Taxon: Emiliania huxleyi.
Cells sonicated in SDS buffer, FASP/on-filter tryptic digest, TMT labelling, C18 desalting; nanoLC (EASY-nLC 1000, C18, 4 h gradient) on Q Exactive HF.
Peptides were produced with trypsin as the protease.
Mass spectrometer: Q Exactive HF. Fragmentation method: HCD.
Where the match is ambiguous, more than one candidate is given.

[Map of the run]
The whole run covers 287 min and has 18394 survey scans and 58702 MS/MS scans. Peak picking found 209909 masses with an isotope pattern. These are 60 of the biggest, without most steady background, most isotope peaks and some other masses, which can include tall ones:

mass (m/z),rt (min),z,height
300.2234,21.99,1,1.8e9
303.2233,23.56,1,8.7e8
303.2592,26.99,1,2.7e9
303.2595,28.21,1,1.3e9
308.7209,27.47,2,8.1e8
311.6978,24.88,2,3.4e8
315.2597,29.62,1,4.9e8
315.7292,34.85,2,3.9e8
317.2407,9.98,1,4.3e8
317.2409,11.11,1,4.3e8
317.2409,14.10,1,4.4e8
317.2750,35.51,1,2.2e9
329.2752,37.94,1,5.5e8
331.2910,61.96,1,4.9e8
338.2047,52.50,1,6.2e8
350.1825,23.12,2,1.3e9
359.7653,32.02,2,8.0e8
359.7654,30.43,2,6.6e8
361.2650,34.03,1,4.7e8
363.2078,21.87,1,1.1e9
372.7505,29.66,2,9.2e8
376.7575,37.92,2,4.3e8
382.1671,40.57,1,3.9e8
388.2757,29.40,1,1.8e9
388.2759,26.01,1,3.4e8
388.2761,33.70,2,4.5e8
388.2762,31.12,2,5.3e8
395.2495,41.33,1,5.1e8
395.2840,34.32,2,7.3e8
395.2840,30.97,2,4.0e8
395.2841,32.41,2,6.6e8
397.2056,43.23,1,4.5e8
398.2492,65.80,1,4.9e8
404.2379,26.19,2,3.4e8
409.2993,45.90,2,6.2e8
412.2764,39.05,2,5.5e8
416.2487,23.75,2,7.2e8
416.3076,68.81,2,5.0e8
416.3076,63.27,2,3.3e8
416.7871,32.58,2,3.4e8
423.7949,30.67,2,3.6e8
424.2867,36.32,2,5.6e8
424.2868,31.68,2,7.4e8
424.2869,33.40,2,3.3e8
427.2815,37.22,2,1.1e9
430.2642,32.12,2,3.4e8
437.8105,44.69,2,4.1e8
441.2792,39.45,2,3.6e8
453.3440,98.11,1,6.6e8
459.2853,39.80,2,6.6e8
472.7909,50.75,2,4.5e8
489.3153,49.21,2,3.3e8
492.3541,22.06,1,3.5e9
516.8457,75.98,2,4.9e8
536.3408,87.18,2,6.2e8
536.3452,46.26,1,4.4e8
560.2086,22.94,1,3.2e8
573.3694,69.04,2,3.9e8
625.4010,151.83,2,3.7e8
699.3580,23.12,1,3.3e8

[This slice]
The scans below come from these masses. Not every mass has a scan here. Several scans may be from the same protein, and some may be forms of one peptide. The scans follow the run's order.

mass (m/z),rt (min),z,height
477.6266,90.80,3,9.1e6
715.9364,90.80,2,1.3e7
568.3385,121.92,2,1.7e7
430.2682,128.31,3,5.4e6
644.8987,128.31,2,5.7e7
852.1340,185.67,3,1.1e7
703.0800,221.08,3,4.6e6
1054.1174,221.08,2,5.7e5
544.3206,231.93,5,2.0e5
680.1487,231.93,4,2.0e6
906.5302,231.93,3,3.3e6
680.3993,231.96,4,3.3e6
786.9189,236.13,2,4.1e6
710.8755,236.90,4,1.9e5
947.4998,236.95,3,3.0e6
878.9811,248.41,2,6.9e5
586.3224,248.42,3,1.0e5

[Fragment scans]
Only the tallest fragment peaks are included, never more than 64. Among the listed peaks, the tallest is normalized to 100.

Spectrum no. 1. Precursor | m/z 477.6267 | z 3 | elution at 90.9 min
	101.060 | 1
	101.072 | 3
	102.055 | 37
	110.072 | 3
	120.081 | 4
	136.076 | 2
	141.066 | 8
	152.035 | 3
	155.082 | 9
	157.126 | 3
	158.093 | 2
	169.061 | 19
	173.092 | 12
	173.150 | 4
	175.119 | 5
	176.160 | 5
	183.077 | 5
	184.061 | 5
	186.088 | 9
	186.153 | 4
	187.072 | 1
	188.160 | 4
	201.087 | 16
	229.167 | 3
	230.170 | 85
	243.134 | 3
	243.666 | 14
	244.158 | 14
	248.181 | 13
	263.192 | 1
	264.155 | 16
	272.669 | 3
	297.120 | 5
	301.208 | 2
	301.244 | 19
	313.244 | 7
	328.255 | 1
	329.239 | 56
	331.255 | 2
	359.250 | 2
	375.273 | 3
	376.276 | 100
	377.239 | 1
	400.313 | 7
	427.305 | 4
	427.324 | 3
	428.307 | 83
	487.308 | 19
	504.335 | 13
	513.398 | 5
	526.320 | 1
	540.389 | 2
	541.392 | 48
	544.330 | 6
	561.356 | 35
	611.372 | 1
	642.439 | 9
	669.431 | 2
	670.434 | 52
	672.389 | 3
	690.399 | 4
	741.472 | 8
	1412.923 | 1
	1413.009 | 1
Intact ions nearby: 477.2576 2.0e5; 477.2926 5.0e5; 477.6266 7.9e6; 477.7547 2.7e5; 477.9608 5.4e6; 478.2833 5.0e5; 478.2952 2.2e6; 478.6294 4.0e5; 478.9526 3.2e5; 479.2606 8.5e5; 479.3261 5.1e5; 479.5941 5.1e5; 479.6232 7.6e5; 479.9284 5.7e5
Assignment: [TMT6plex]-VVLEAEGQK[TMT6plex]
P(correct): 99%
Protein: Light harvesting protein (Lhcf16_2, R1B4H5)
Assignments: y1 376.276, whole tag 230.170, b2 428.307, b1 329.239, b4 670.434, b3 541.392, E immonium 102.055, y3 561.356, y2-NH3 487.308, int EG-H2O 169.061, a1 301.244, int EA 201.087, y2-NH3^2 244.158, y2 504.335, int EA-CO 173.092, int GQ 186.088, a4 642.439, b5 741.472, a2 400.313, y3-NH3 544.330, a3 513.398, int EA-H2O 183.077, y4 690.399, y4-H2O 672.389, int LE 243.134, y3-NH3^2 272.669, Q immonium 101.072, y1-NH3 359.250, int GQ-CO 158.093, int EG 187.072

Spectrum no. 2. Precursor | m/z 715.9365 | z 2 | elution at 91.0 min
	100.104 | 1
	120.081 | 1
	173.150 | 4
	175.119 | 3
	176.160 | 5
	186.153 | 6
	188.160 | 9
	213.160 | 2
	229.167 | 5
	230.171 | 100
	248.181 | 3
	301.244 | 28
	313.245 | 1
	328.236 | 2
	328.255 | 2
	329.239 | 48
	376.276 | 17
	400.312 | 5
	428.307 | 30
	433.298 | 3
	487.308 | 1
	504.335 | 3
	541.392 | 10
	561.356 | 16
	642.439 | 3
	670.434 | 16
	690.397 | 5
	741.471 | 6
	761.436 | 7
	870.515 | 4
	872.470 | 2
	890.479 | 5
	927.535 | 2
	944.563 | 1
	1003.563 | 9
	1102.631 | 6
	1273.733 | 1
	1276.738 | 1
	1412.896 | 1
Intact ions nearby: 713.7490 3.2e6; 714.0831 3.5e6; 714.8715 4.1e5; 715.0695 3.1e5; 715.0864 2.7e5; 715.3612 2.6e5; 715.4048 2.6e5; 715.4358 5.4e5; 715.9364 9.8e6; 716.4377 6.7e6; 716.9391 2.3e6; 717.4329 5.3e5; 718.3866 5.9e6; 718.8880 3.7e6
The same neutral mass as scan 1, at another charge and at about the same time. The peaks in common include that scan's b2, b3, b4, b5, y1, y2, y3 and y4.
Assignment: [TMT6plex]-VVLEAEGQK[TMT6plex]
P(correct): 99%
Protein: Light harvesting protein (Lhcf16_2, R1B4H5)
Assignments: whole tag 230.171, b1 329.239, b2 428.307, a1 301.244, y1 376.276, y3 561.356, b4 670.434, b3 541.392, y7 1003.563, y5 761.436, b5 741.471, y8 1102.631, y4 690.397, a2 400.312, y6 890.479, b6 870.515, y2 504.335, a4 642.439, b7 927.535, int VL 213.160, y6-H2O 872.470, y2-NH3 487.308

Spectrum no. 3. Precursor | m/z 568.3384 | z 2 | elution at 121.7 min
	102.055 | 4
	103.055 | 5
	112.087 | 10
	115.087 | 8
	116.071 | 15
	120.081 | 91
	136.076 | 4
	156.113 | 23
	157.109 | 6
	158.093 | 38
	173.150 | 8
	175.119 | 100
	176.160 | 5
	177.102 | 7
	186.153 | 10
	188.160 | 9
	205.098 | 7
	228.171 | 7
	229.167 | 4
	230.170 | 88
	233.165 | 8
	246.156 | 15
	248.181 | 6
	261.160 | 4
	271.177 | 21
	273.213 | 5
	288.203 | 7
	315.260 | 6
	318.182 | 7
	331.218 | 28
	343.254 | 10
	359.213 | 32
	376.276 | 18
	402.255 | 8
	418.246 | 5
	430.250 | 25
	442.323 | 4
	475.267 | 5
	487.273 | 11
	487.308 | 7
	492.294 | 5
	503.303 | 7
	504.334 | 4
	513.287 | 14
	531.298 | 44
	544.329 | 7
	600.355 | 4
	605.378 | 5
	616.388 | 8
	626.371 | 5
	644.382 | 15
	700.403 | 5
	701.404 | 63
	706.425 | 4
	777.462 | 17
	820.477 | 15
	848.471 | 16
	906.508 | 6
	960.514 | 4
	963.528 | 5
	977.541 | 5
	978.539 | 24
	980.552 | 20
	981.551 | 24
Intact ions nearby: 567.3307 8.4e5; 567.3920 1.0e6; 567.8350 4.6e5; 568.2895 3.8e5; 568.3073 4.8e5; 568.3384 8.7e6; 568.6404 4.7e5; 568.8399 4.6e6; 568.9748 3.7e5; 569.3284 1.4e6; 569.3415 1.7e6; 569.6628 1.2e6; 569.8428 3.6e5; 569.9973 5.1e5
Assignment: [TMT6plex]-EATIGFLR
P(correct): 99%
Protein: Light harvesting protein (Lhcf16_2, R1B4H5)
Assignments: y1 175.119, F immonium 120.081, whole tag 230.170, b5 701.404, b3 531.298, y1-NH3 158.093, b1 359.213, a1 331.218, b2 430.250, y2-NH3 271.177, y7 777.462, b6 848.471, b4 644.382, a6 820.477, b3-H2O 513.287, R-NH3 immonium 112.087, a2 402.255, a4 616.388, int FL-CO 233.165, int IGF 318.182, int GF-CO 177.102, a3 503.303, y2 288.203, int GF 205.098, y1-H2O 157.109, y4 492.294, y5 605.378, y4-NH3 475.267, y3-NH3 418.246, b4-H2O 626.371, y6 706.425, int FL 261.160, E immonium 102.055

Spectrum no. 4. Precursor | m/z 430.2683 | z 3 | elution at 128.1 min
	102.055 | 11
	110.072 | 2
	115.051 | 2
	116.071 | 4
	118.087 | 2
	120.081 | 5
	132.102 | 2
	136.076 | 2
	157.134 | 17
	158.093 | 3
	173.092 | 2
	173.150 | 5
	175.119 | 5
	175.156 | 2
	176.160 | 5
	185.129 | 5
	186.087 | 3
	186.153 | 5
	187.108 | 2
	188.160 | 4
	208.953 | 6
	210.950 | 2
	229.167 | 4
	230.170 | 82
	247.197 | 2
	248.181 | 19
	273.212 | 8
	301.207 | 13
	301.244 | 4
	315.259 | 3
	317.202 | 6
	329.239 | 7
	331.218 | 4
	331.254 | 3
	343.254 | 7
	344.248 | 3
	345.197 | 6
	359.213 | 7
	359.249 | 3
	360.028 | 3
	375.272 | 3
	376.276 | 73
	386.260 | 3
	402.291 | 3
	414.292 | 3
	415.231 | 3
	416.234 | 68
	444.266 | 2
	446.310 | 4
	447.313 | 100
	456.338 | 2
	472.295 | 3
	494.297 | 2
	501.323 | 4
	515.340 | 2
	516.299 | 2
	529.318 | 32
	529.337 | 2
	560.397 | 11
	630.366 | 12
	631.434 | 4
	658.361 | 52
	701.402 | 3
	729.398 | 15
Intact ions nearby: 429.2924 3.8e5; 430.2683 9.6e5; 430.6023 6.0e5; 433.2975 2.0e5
Assignment: [TMT6plex]-ADLEALAK[TMT6plex]
P(correct): 99%
Protein: Light harvesting protein (Lhcf16_2, R1B4H5)
Assignments: y2 447.313, whole tag 230.170, y1 376.276, b2 416.234, b4 658.361, b3 529.318, int AL-CO 157.134, b5 729.398, b1 301.207, a4 630.366, y3 560.397, E immonium 102.055, a1 273.212, int AL 185.129, a3 501.323, y4 631.434, y1-NH3 359.249, a5 701.402

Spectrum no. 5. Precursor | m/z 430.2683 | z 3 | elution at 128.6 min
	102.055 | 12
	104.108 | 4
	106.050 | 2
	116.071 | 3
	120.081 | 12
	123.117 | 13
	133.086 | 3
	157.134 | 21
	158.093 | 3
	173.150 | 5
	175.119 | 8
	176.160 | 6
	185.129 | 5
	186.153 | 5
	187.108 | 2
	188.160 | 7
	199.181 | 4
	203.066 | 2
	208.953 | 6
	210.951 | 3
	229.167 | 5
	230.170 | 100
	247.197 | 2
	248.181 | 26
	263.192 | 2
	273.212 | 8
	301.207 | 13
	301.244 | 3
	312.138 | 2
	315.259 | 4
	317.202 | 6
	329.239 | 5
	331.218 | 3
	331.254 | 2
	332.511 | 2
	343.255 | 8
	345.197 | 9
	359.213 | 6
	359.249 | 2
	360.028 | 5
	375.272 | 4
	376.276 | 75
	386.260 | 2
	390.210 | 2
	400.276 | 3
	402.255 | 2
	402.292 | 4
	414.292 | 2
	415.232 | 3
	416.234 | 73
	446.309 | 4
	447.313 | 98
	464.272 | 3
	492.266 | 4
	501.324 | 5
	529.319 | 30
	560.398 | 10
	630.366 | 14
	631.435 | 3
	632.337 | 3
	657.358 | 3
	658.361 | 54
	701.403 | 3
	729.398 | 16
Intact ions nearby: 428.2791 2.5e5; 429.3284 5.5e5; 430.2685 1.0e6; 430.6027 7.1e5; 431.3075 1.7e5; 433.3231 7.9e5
The same precursor as scan 4. Recurring here: that scan's b2, b3, b4, b5, y1, y2, y3 and y4.
Assignment: [TMT6plex]-ADLEALAK[TMT6plex]
P(correct): 99%
Protein: Light harvesting protein (Lhcf16_2, R1B4H5)
Assignments: whole tag 230.170, y2 447.313, y1 376.276, b2 416.234, b4 658.361, b3 529.319, int AL-CO 157.134, b5 729.398, a4 630.366, b1 301.207, E immonium 102.055, y3 560.398, a1 273.212, int AL 185.129, a3 501.324, y4 631.435, a5 701.403, y1-NH3 359.249

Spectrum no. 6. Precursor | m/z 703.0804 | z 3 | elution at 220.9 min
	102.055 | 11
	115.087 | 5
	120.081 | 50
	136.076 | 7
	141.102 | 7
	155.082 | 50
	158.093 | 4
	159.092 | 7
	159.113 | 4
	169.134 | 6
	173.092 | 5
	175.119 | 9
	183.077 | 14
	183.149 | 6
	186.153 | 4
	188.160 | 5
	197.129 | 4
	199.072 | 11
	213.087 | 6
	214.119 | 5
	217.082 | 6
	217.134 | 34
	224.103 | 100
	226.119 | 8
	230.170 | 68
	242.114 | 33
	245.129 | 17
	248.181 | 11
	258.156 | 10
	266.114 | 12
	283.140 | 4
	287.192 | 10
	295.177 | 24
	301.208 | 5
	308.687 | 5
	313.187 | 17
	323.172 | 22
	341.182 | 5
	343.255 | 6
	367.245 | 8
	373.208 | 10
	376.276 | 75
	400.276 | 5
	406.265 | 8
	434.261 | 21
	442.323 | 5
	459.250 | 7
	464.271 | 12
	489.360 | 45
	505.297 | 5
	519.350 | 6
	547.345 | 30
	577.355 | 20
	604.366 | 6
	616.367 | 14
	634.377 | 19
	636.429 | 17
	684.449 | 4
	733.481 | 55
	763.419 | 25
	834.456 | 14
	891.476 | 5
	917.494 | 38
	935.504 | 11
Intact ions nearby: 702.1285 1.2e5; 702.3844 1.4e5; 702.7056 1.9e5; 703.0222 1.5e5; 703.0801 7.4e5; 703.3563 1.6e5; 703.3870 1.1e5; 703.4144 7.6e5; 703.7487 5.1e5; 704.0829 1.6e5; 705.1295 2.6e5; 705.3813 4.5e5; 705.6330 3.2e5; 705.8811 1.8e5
Assignment: [TMT6plex]-GFLSEATVPGSVPFLK[TMT6plex]
P(correct): 99%
Protein: Light harvesting protein (Lhcf16_2, R1B4H5)
Assignments: int PGS-H2O 224.103, y1 376.276, whole tag 230.170, y4 733.481, int PG 155.082, F immonium 120.081, y2 489.360, b7-H2O 917.494, int PF-CO 217.134, int PGS 242.114, b3 547.345, b5 763.419, b2 434.261, b4 634.377, int PF 245.129, y3 636.429, b6 834.456, b4-H2O 616.367, E immonium 102.055, b7 935.504, int SE-H2O 199.072, b1 287.192, y4^2 367.245, a2 406.265, a3 519.350, int VP-CO 169.134, int SE 217.082, int VPGS 341.182, int AT 173.092, int VP 197.129

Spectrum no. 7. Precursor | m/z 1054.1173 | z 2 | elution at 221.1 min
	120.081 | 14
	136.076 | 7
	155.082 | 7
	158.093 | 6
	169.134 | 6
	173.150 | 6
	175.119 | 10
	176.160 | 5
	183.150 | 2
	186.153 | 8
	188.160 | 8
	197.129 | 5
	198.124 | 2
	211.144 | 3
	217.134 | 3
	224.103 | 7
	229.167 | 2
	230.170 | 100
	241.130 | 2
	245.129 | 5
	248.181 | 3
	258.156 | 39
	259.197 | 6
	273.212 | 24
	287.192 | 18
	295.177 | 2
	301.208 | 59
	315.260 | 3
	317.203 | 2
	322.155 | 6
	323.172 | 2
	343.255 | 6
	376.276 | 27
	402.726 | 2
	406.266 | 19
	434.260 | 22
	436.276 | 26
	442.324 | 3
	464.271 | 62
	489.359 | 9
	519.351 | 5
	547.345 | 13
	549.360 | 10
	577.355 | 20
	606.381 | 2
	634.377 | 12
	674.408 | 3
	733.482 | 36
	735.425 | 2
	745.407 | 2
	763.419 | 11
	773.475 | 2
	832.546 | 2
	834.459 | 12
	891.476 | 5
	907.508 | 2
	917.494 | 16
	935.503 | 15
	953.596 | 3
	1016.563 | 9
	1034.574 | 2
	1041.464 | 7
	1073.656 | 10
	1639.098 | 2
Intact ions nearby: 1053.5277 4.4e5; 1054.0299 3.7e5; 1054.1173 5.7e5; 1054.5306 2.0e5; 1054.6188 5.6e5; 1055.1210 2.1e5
The same neutral mass as scan 6, in a different charge state and at about the same time. The peaks in common include scan 6's b3, b4, b5, b6, b7, y1, y2 and y4.
Assignment: [TMT6plex]-GFLSEATVPGSVPFLK[TMT6plex]
P(correct): 99%
Protein: Light harvesting protein (Lhcf16_2, R1B4H5)
Assignments: whole tag 230.170, y4 733.482, y1 376.276, b2 434.260, a2 406.266, b1 287.192, b7-H2O 917.494, b7 935.503, F immonium 120.081, b3 547.345, b6 834.459, b4 634.377, b5 763.419, y8 1073.656, y2 489.359, b8-H2O 1016.563, a1 259.197, a3 519.351, a5 735.425, b5-H2O 745.407, a4 606.381, a7 907.508, b8 1034.574, y5 832.546

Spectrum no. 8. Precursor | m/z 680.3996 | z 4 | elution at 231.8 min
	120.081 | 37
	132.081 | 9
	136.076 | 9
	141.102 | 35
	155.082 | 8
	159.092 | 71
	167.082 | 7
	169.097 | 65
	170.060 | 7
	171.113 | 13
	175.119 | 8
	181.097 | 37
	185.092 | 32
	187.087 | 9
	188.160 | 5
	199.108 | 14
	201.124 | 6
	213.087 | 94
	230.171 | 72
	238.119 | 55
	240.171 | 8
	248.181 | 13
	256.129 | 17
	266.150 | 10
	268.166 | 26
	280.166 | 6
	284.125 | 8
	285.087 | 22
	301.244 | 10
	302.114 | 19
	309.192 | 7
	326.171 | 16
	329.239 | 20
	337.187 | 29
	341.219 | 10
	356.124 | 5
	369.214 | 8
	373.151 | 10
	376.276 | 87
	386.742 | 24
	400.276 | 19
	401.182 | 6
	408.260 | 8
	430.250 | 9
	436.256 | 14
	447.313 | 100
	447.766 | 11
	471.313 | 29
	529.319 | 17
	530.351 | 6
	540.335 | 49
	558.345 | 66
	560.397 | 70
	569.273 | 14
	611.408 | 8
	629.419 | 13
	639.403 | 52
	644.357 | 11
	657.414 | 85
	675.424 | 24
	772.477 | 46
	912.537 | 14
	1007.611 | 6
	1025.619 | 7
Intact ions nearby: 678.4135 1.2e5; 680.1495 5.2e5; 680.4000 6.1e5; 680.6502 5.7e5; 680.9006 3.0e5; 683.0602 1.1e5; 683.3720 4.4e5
Assignment: [TMT6plex]-VAASVPTGLPAPAVWDAIPDIAK[TMT6plex] via the M+1 peak
P(correct): 99%
Protein: Light harvesting protein (Lhcf16_2, R1B4H5)
Assignments: y2 447.313, int PD 213.087, y1 376.276, b5 657.414, whole tag 230.171, W immonium 159.092, y3 560.397, b4 558.345, int PA 169.097, int PTG-H2O 238.119, b5-H2O 639.403, b4-H2O 540.335, y5 772.477, int PT-H2O 181.097, int PA-CO 141.102, int PD-CO 185.092, int PAPA 337.187, b3 471.313, int GLP 268.166, y5^2 386.742, y4 675.424, b1 329.239, b2 400.276, int WD 302.114, int PTG 256.129, int IPD 326.171, int PT 199.108, int PAVWD 569.273, b8 912.537, int PAPAV 436.256, int GL 171.113, a5 629.419, int PAP 266.150, a1 301.244, int WDA 373.151, int PTGL 369.214, b9 1025.619, int VWD 401.182, b9-H2O 1007.611, a4 530.351

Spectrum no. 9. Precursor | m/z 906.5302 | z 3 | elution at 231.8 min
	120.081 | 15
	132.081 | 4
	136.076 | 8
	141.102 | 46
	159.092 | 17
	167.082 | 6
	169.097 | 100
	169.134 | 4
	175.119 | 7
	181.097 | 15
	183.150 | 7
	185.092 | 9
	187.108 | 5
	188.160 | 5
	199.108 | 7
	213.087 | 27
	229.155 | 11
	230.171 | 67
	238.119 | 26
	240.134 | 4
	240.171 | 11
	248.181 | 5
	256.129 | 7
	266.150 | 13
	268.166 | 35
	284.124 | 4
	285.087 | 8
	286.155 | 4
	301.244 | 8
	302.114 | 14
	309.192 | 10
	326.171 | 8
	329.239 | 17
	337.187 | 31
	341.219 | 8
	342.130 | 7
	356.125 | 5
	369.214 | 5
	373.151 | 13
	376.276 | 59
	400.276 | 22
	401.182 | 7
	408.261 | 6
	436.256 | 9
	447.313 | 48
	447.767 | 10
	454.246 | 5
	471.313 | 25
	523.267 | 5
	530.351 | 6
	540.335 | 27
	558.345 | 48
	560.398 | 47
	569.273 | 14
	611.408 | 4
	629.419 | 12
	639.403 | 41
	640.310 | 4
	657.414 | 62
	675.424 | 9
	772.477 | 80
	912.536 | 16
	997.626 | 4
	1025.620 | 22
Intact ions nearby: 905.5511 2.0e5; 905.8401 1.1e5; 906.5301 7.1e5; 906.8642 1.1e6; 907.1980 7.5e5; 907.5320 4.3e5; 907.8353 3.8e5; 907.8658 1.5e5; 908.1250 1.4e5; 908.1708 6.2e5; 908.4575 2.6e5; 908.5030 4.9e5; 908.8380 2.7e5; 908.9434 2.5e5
Assignment: [TMT6plex]-VAASVPTGLPAPAVWDAIPDIAK[TMT6plex]
P(correct): 99%
Protein: Light harvesting protein (Lhcf16_2, R1B4H5)
Assignments: int PA 169.097, y5 772.477, whole tag 230.171, b5 657.414, y1 376.276, y2 447.313, b4 558.345, y3 560.398, int PA-CO 141.102, b5-H2O 639.403, int GLP 268.166, int PAPA 337.187, b4-H2O 540.335, int PD 213.087, int PTG-H2O 238.119, b3 471.313, b9 1025.620, b2 400.276, b1 329.239, W immonium 159.092, b8 912.536, int PT-H2O 181.097, int WD 302.114, int PAVWD 569.273, int PAP 266.150, int WDA 373.151, a5 629.419, int PD-CO 185.092, y4 675.424, int PAPAV 436.256, int IPD 326.171, a1 301.244, int VWD 401.182, int PT 199.108, int PTG 256.129, a4 530.351, int PAVW 454.246, int SV 187.108, int PTGL 369.214, int VW 286.155, a9 997.626, int APA 240.134, int PAVWDA 640.310

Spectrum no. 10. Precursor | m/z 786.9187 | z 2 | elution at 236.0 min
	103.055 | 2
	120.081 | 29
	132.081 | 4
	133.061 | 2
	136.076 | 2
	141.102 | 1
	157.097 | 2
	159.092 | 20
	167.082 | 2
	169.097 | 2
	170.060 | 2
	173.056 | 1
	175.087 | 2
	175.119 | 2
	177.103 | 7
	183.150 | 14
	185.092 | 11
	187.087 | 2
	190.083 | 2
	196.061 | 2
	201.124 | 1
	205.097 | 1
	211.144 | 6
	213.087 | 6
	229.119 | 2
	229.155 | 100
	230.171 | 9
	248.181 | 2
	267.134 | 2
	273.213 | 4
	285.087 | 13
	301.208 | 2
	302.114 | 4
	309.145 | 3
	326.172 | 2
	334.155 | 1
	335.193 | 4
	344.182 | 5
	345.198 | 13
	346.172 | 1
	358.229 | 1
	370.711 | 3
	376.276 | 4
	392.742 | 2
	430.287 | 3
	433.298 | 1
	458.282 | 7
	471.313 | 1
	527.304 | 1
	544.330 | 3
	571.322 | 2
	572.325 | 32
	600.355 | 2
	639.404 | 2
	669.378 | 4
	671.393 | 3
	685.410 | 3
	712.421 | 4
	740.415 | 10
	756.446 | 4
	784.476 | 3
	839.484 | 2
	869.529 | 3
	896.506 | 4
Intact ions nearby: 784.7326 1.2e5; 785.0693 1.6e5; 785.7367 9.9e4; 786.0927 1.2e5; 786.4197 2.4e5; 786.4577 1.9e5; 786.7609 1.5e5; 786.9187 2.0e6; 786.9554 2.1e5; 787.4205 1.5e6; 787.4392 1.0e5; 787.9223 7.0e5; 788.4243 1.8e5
Assignment: [TMT6plex]-DLNPAVGFWDPL
P(correct): 99%
Protein: Light harvesting protein (Lhcf16_2, R1B4H5)
Assignments: y2 229.155, b3 572.325, F immonium 120.081, W immonium 159.092, b1 345.198, int DP-CO 185.092, b5 740.415, whole tag 230.171, int GF-CO 177.103, b2 458.282, y2-H2O 211.144, int DP 213.087, y3 344.182, b4 669.378, int WD 302.114, b7 896.506, a5 712.421, a3 544.330, a2 430.287, int PA 169.097, b6 839.484, y3-H2O 326.172, int VG 157.097, int GF 205.097, int FW 334.155, int PA-CO 141.102

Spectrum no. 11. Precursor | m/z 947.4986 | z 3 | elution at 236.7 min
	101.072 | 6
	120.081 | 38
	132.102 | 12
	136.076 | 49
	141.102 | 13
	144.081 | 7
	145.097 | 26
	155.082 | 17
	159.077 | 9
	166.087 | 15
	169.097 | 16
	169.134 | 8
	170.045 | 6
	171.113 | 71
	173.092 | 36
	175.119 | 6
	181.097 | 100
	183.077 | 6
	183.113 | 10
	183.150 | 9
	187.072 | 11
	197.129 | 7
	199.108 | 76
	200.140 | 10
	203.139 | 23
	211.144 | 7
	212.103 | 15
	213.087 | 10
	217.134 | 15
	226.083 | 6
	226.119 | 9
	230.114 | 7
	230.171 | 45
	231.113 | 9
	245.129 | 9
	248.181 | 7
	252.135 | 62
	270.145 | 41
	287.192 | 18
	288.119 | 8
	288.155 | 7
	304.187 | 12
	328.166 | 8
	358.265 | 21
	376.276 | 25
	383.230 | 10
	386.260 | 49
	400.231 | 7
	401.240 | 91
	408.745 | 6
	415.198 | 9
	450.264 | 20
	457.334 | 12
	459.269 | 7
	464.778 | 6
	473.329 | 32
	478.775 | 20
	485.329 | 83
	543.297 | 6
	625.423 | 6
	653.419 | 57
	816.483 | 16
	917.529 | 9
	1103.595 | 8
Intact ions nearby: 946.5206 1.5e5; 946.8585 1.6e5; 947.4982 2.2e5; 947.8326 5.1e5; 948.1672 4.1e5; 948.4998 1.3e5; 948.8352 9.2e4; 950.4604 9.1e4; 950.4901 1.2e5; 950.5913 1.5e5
Assignment: [TMT6plex]-GVVPAYTGEVM[Oxidation]APFTQNIFTAPTAL
P(correct): 90%
Protein: Light harvesting protein (Lhcf16_2, R1B4H5)
Assignments: y4 401.240, b3 485.329, int TAP-H2O 252.135, b5 653.419, Y immonium 136.076, b2 386.260, whole tag 230.171, int TAP 270.145, F immonium 120.081, y2 203.139, a2 358.265, b1 287.192, b6 816.483, y3 304.187, a3 457.334, y1 132.102, y4-H2O 383.230, b7 917.529, int TGE 288.119, b9 1103.595, a5 625.423, Q immonium 101.072

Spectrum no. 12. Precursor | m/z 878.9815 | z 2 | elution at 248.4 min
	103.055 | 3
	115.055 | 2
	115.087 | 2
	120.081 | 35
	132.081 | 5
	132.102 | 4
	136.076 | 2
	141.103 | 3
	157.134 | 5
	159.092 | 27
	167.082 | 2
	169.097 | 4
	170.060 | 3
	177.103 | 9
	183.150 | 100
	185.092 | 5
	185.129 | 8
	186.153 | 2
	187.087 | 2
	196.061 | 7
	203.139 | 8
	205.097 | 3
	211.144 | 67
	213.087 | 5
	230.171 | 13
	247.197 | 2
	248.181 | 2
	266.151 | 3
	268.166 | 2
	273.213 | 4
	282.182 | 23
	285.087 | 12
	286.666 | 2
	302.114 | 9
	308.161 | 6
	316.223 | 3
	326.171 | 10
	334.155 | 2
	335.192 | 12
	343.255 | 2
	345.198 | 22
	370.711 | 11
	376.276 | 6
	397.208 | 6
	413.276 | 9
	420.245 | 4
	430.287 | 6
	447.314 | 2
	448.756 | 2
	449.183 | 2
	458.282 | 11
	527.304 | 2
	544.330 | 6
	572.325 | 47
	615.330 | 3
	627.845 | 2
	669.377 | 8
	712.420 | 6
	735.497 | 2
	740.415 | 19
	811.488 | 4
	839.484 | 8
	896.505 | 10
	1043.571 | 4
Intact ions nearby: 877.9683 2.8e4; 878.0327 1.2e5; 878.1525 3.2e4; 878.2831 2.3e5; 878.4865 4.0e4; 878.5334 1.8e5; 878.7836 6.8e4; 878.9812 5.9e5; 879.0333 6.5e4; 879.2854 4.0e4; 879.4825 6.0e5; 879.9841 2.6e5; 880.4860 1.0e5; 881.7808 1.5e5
Compared with scan 10, the neutral mass is about 184.13 Da heavier. Recurring here: that scan's b1, b2, b3, b4, b5, b6 and b7. Moved by the same mass: that scan's y2 to 413.276 (y4 here).
Assignment: [TMT6plex]-DLNPAVGFWDPLAL
P(correct): 99%
Protein: Light harvesting protein (Lhcf16_2, R1B4H5)
Assignments: b3 572.325, F immonium 120.081, W immonium 159.092, int PLA 282.182, b1 345.198, b5 740.415, whole tag 230.171, b2 458.282, int DPL 326.171, b7 896.505, y4 413.276, y2 203.139, b6 839.484, y2-H2O 185.129, b4 669.377, a2 430.287, a3 544.330, a5 712.420, int DPLA 397.208, y1 132.102, a6 811.488, b8 1043.571, y3 316.223, int FWD 449.183, int PAV 268.166

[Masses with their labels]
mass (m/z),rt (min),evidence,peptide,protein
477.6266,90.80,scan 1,[TMT6plex]-VVLEAEGQK[TMT6plex],Light harvesting protein (R1B4H5)
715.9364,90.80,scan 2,[TMT6plex]-VVLEAEGQK[TMT6plex],Light harvesting protein (R1B4H5)
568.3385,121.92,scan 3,[TMT6plex]-EATIGFLR,Light harvesting protein (R1B4H5)
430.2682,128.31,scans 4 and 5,[TMT6plex]-ADLEALAK[TMT6plex],Light harvesting protein (R1B4H5)
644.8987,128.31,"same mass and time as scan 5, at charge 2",[TMT6plex]-ADLEALAK[TMT6plex],Light harvesting protein (R1B4H5)
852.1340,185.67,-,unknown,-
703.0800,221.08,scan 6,[TMT6plex]-GFLSEATVPGSVPFLK[TMT6plex],Light harvesting protein (R1B4H5)
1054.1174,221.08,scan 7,[TMT6plex]-GFLSEATVPGSVPFLK[TMT6plex],Light harvesting protein (R1B4H5)
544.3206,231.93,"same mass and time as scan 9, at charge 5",[TMT6plex]-VAASVPTGLPAPAVWDAIPDIAK[TMT6plex],Light harvesting protein (R1B4H5)
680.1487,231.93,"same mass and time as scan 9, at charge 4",[TMT6plex]-VAASVPTGLPAPAVWDAIPDIAK[TMT6plex],Light harvesting protein (R1B4H5)
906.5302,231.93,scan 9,[TMT6plex]-VAASVPTGLPAPAVWDAIPDIAK[TMT6plex],Light harvesting protein (R1B4H5)
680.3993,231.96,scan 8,[TMT6plex]-VAASVPTGLPAPAVWDAIPDIAK[TMT6plex] via the M+1 peak,Light harvesting protein (R1B4H5)
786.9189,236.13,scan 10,[TMT6plex]-DLNPAVGFWDPL,Light harvesting protein (R1B4H5)
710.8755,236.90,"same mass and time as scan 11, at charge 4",[TMT6plex]-GVVPAYTGEVM[Oxidation]APFTQNIFTAPTAL,Light harvesting protein (R1B4H5)
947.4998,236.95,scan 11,[TMT6plex]-GVVPAYTGEVM[Oxidation]APFTQNIFTAPTAL,Light harvesting protein (R1B4H5)
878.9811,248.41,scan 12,[TMT6plex]-DLNPAVGFWDPLAL,Light harvesting protein (R1B4H5)
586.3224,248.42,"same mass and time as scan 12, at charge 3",[TMT6plex]-DLNPAVGFWDPLAL,Light harvesting protein (R1B4H5)

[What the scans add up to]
- Scans 1, 2, 3, 4, 5, 6, 7, 8, 9, 10, 11 and 12: 8 peptides of Light harvesting protein (Lhcf16_2, R1B4H5). These scans cover residues 39-60, 71-78, 109-131, 149-157 and 222-262 of its 262 residues.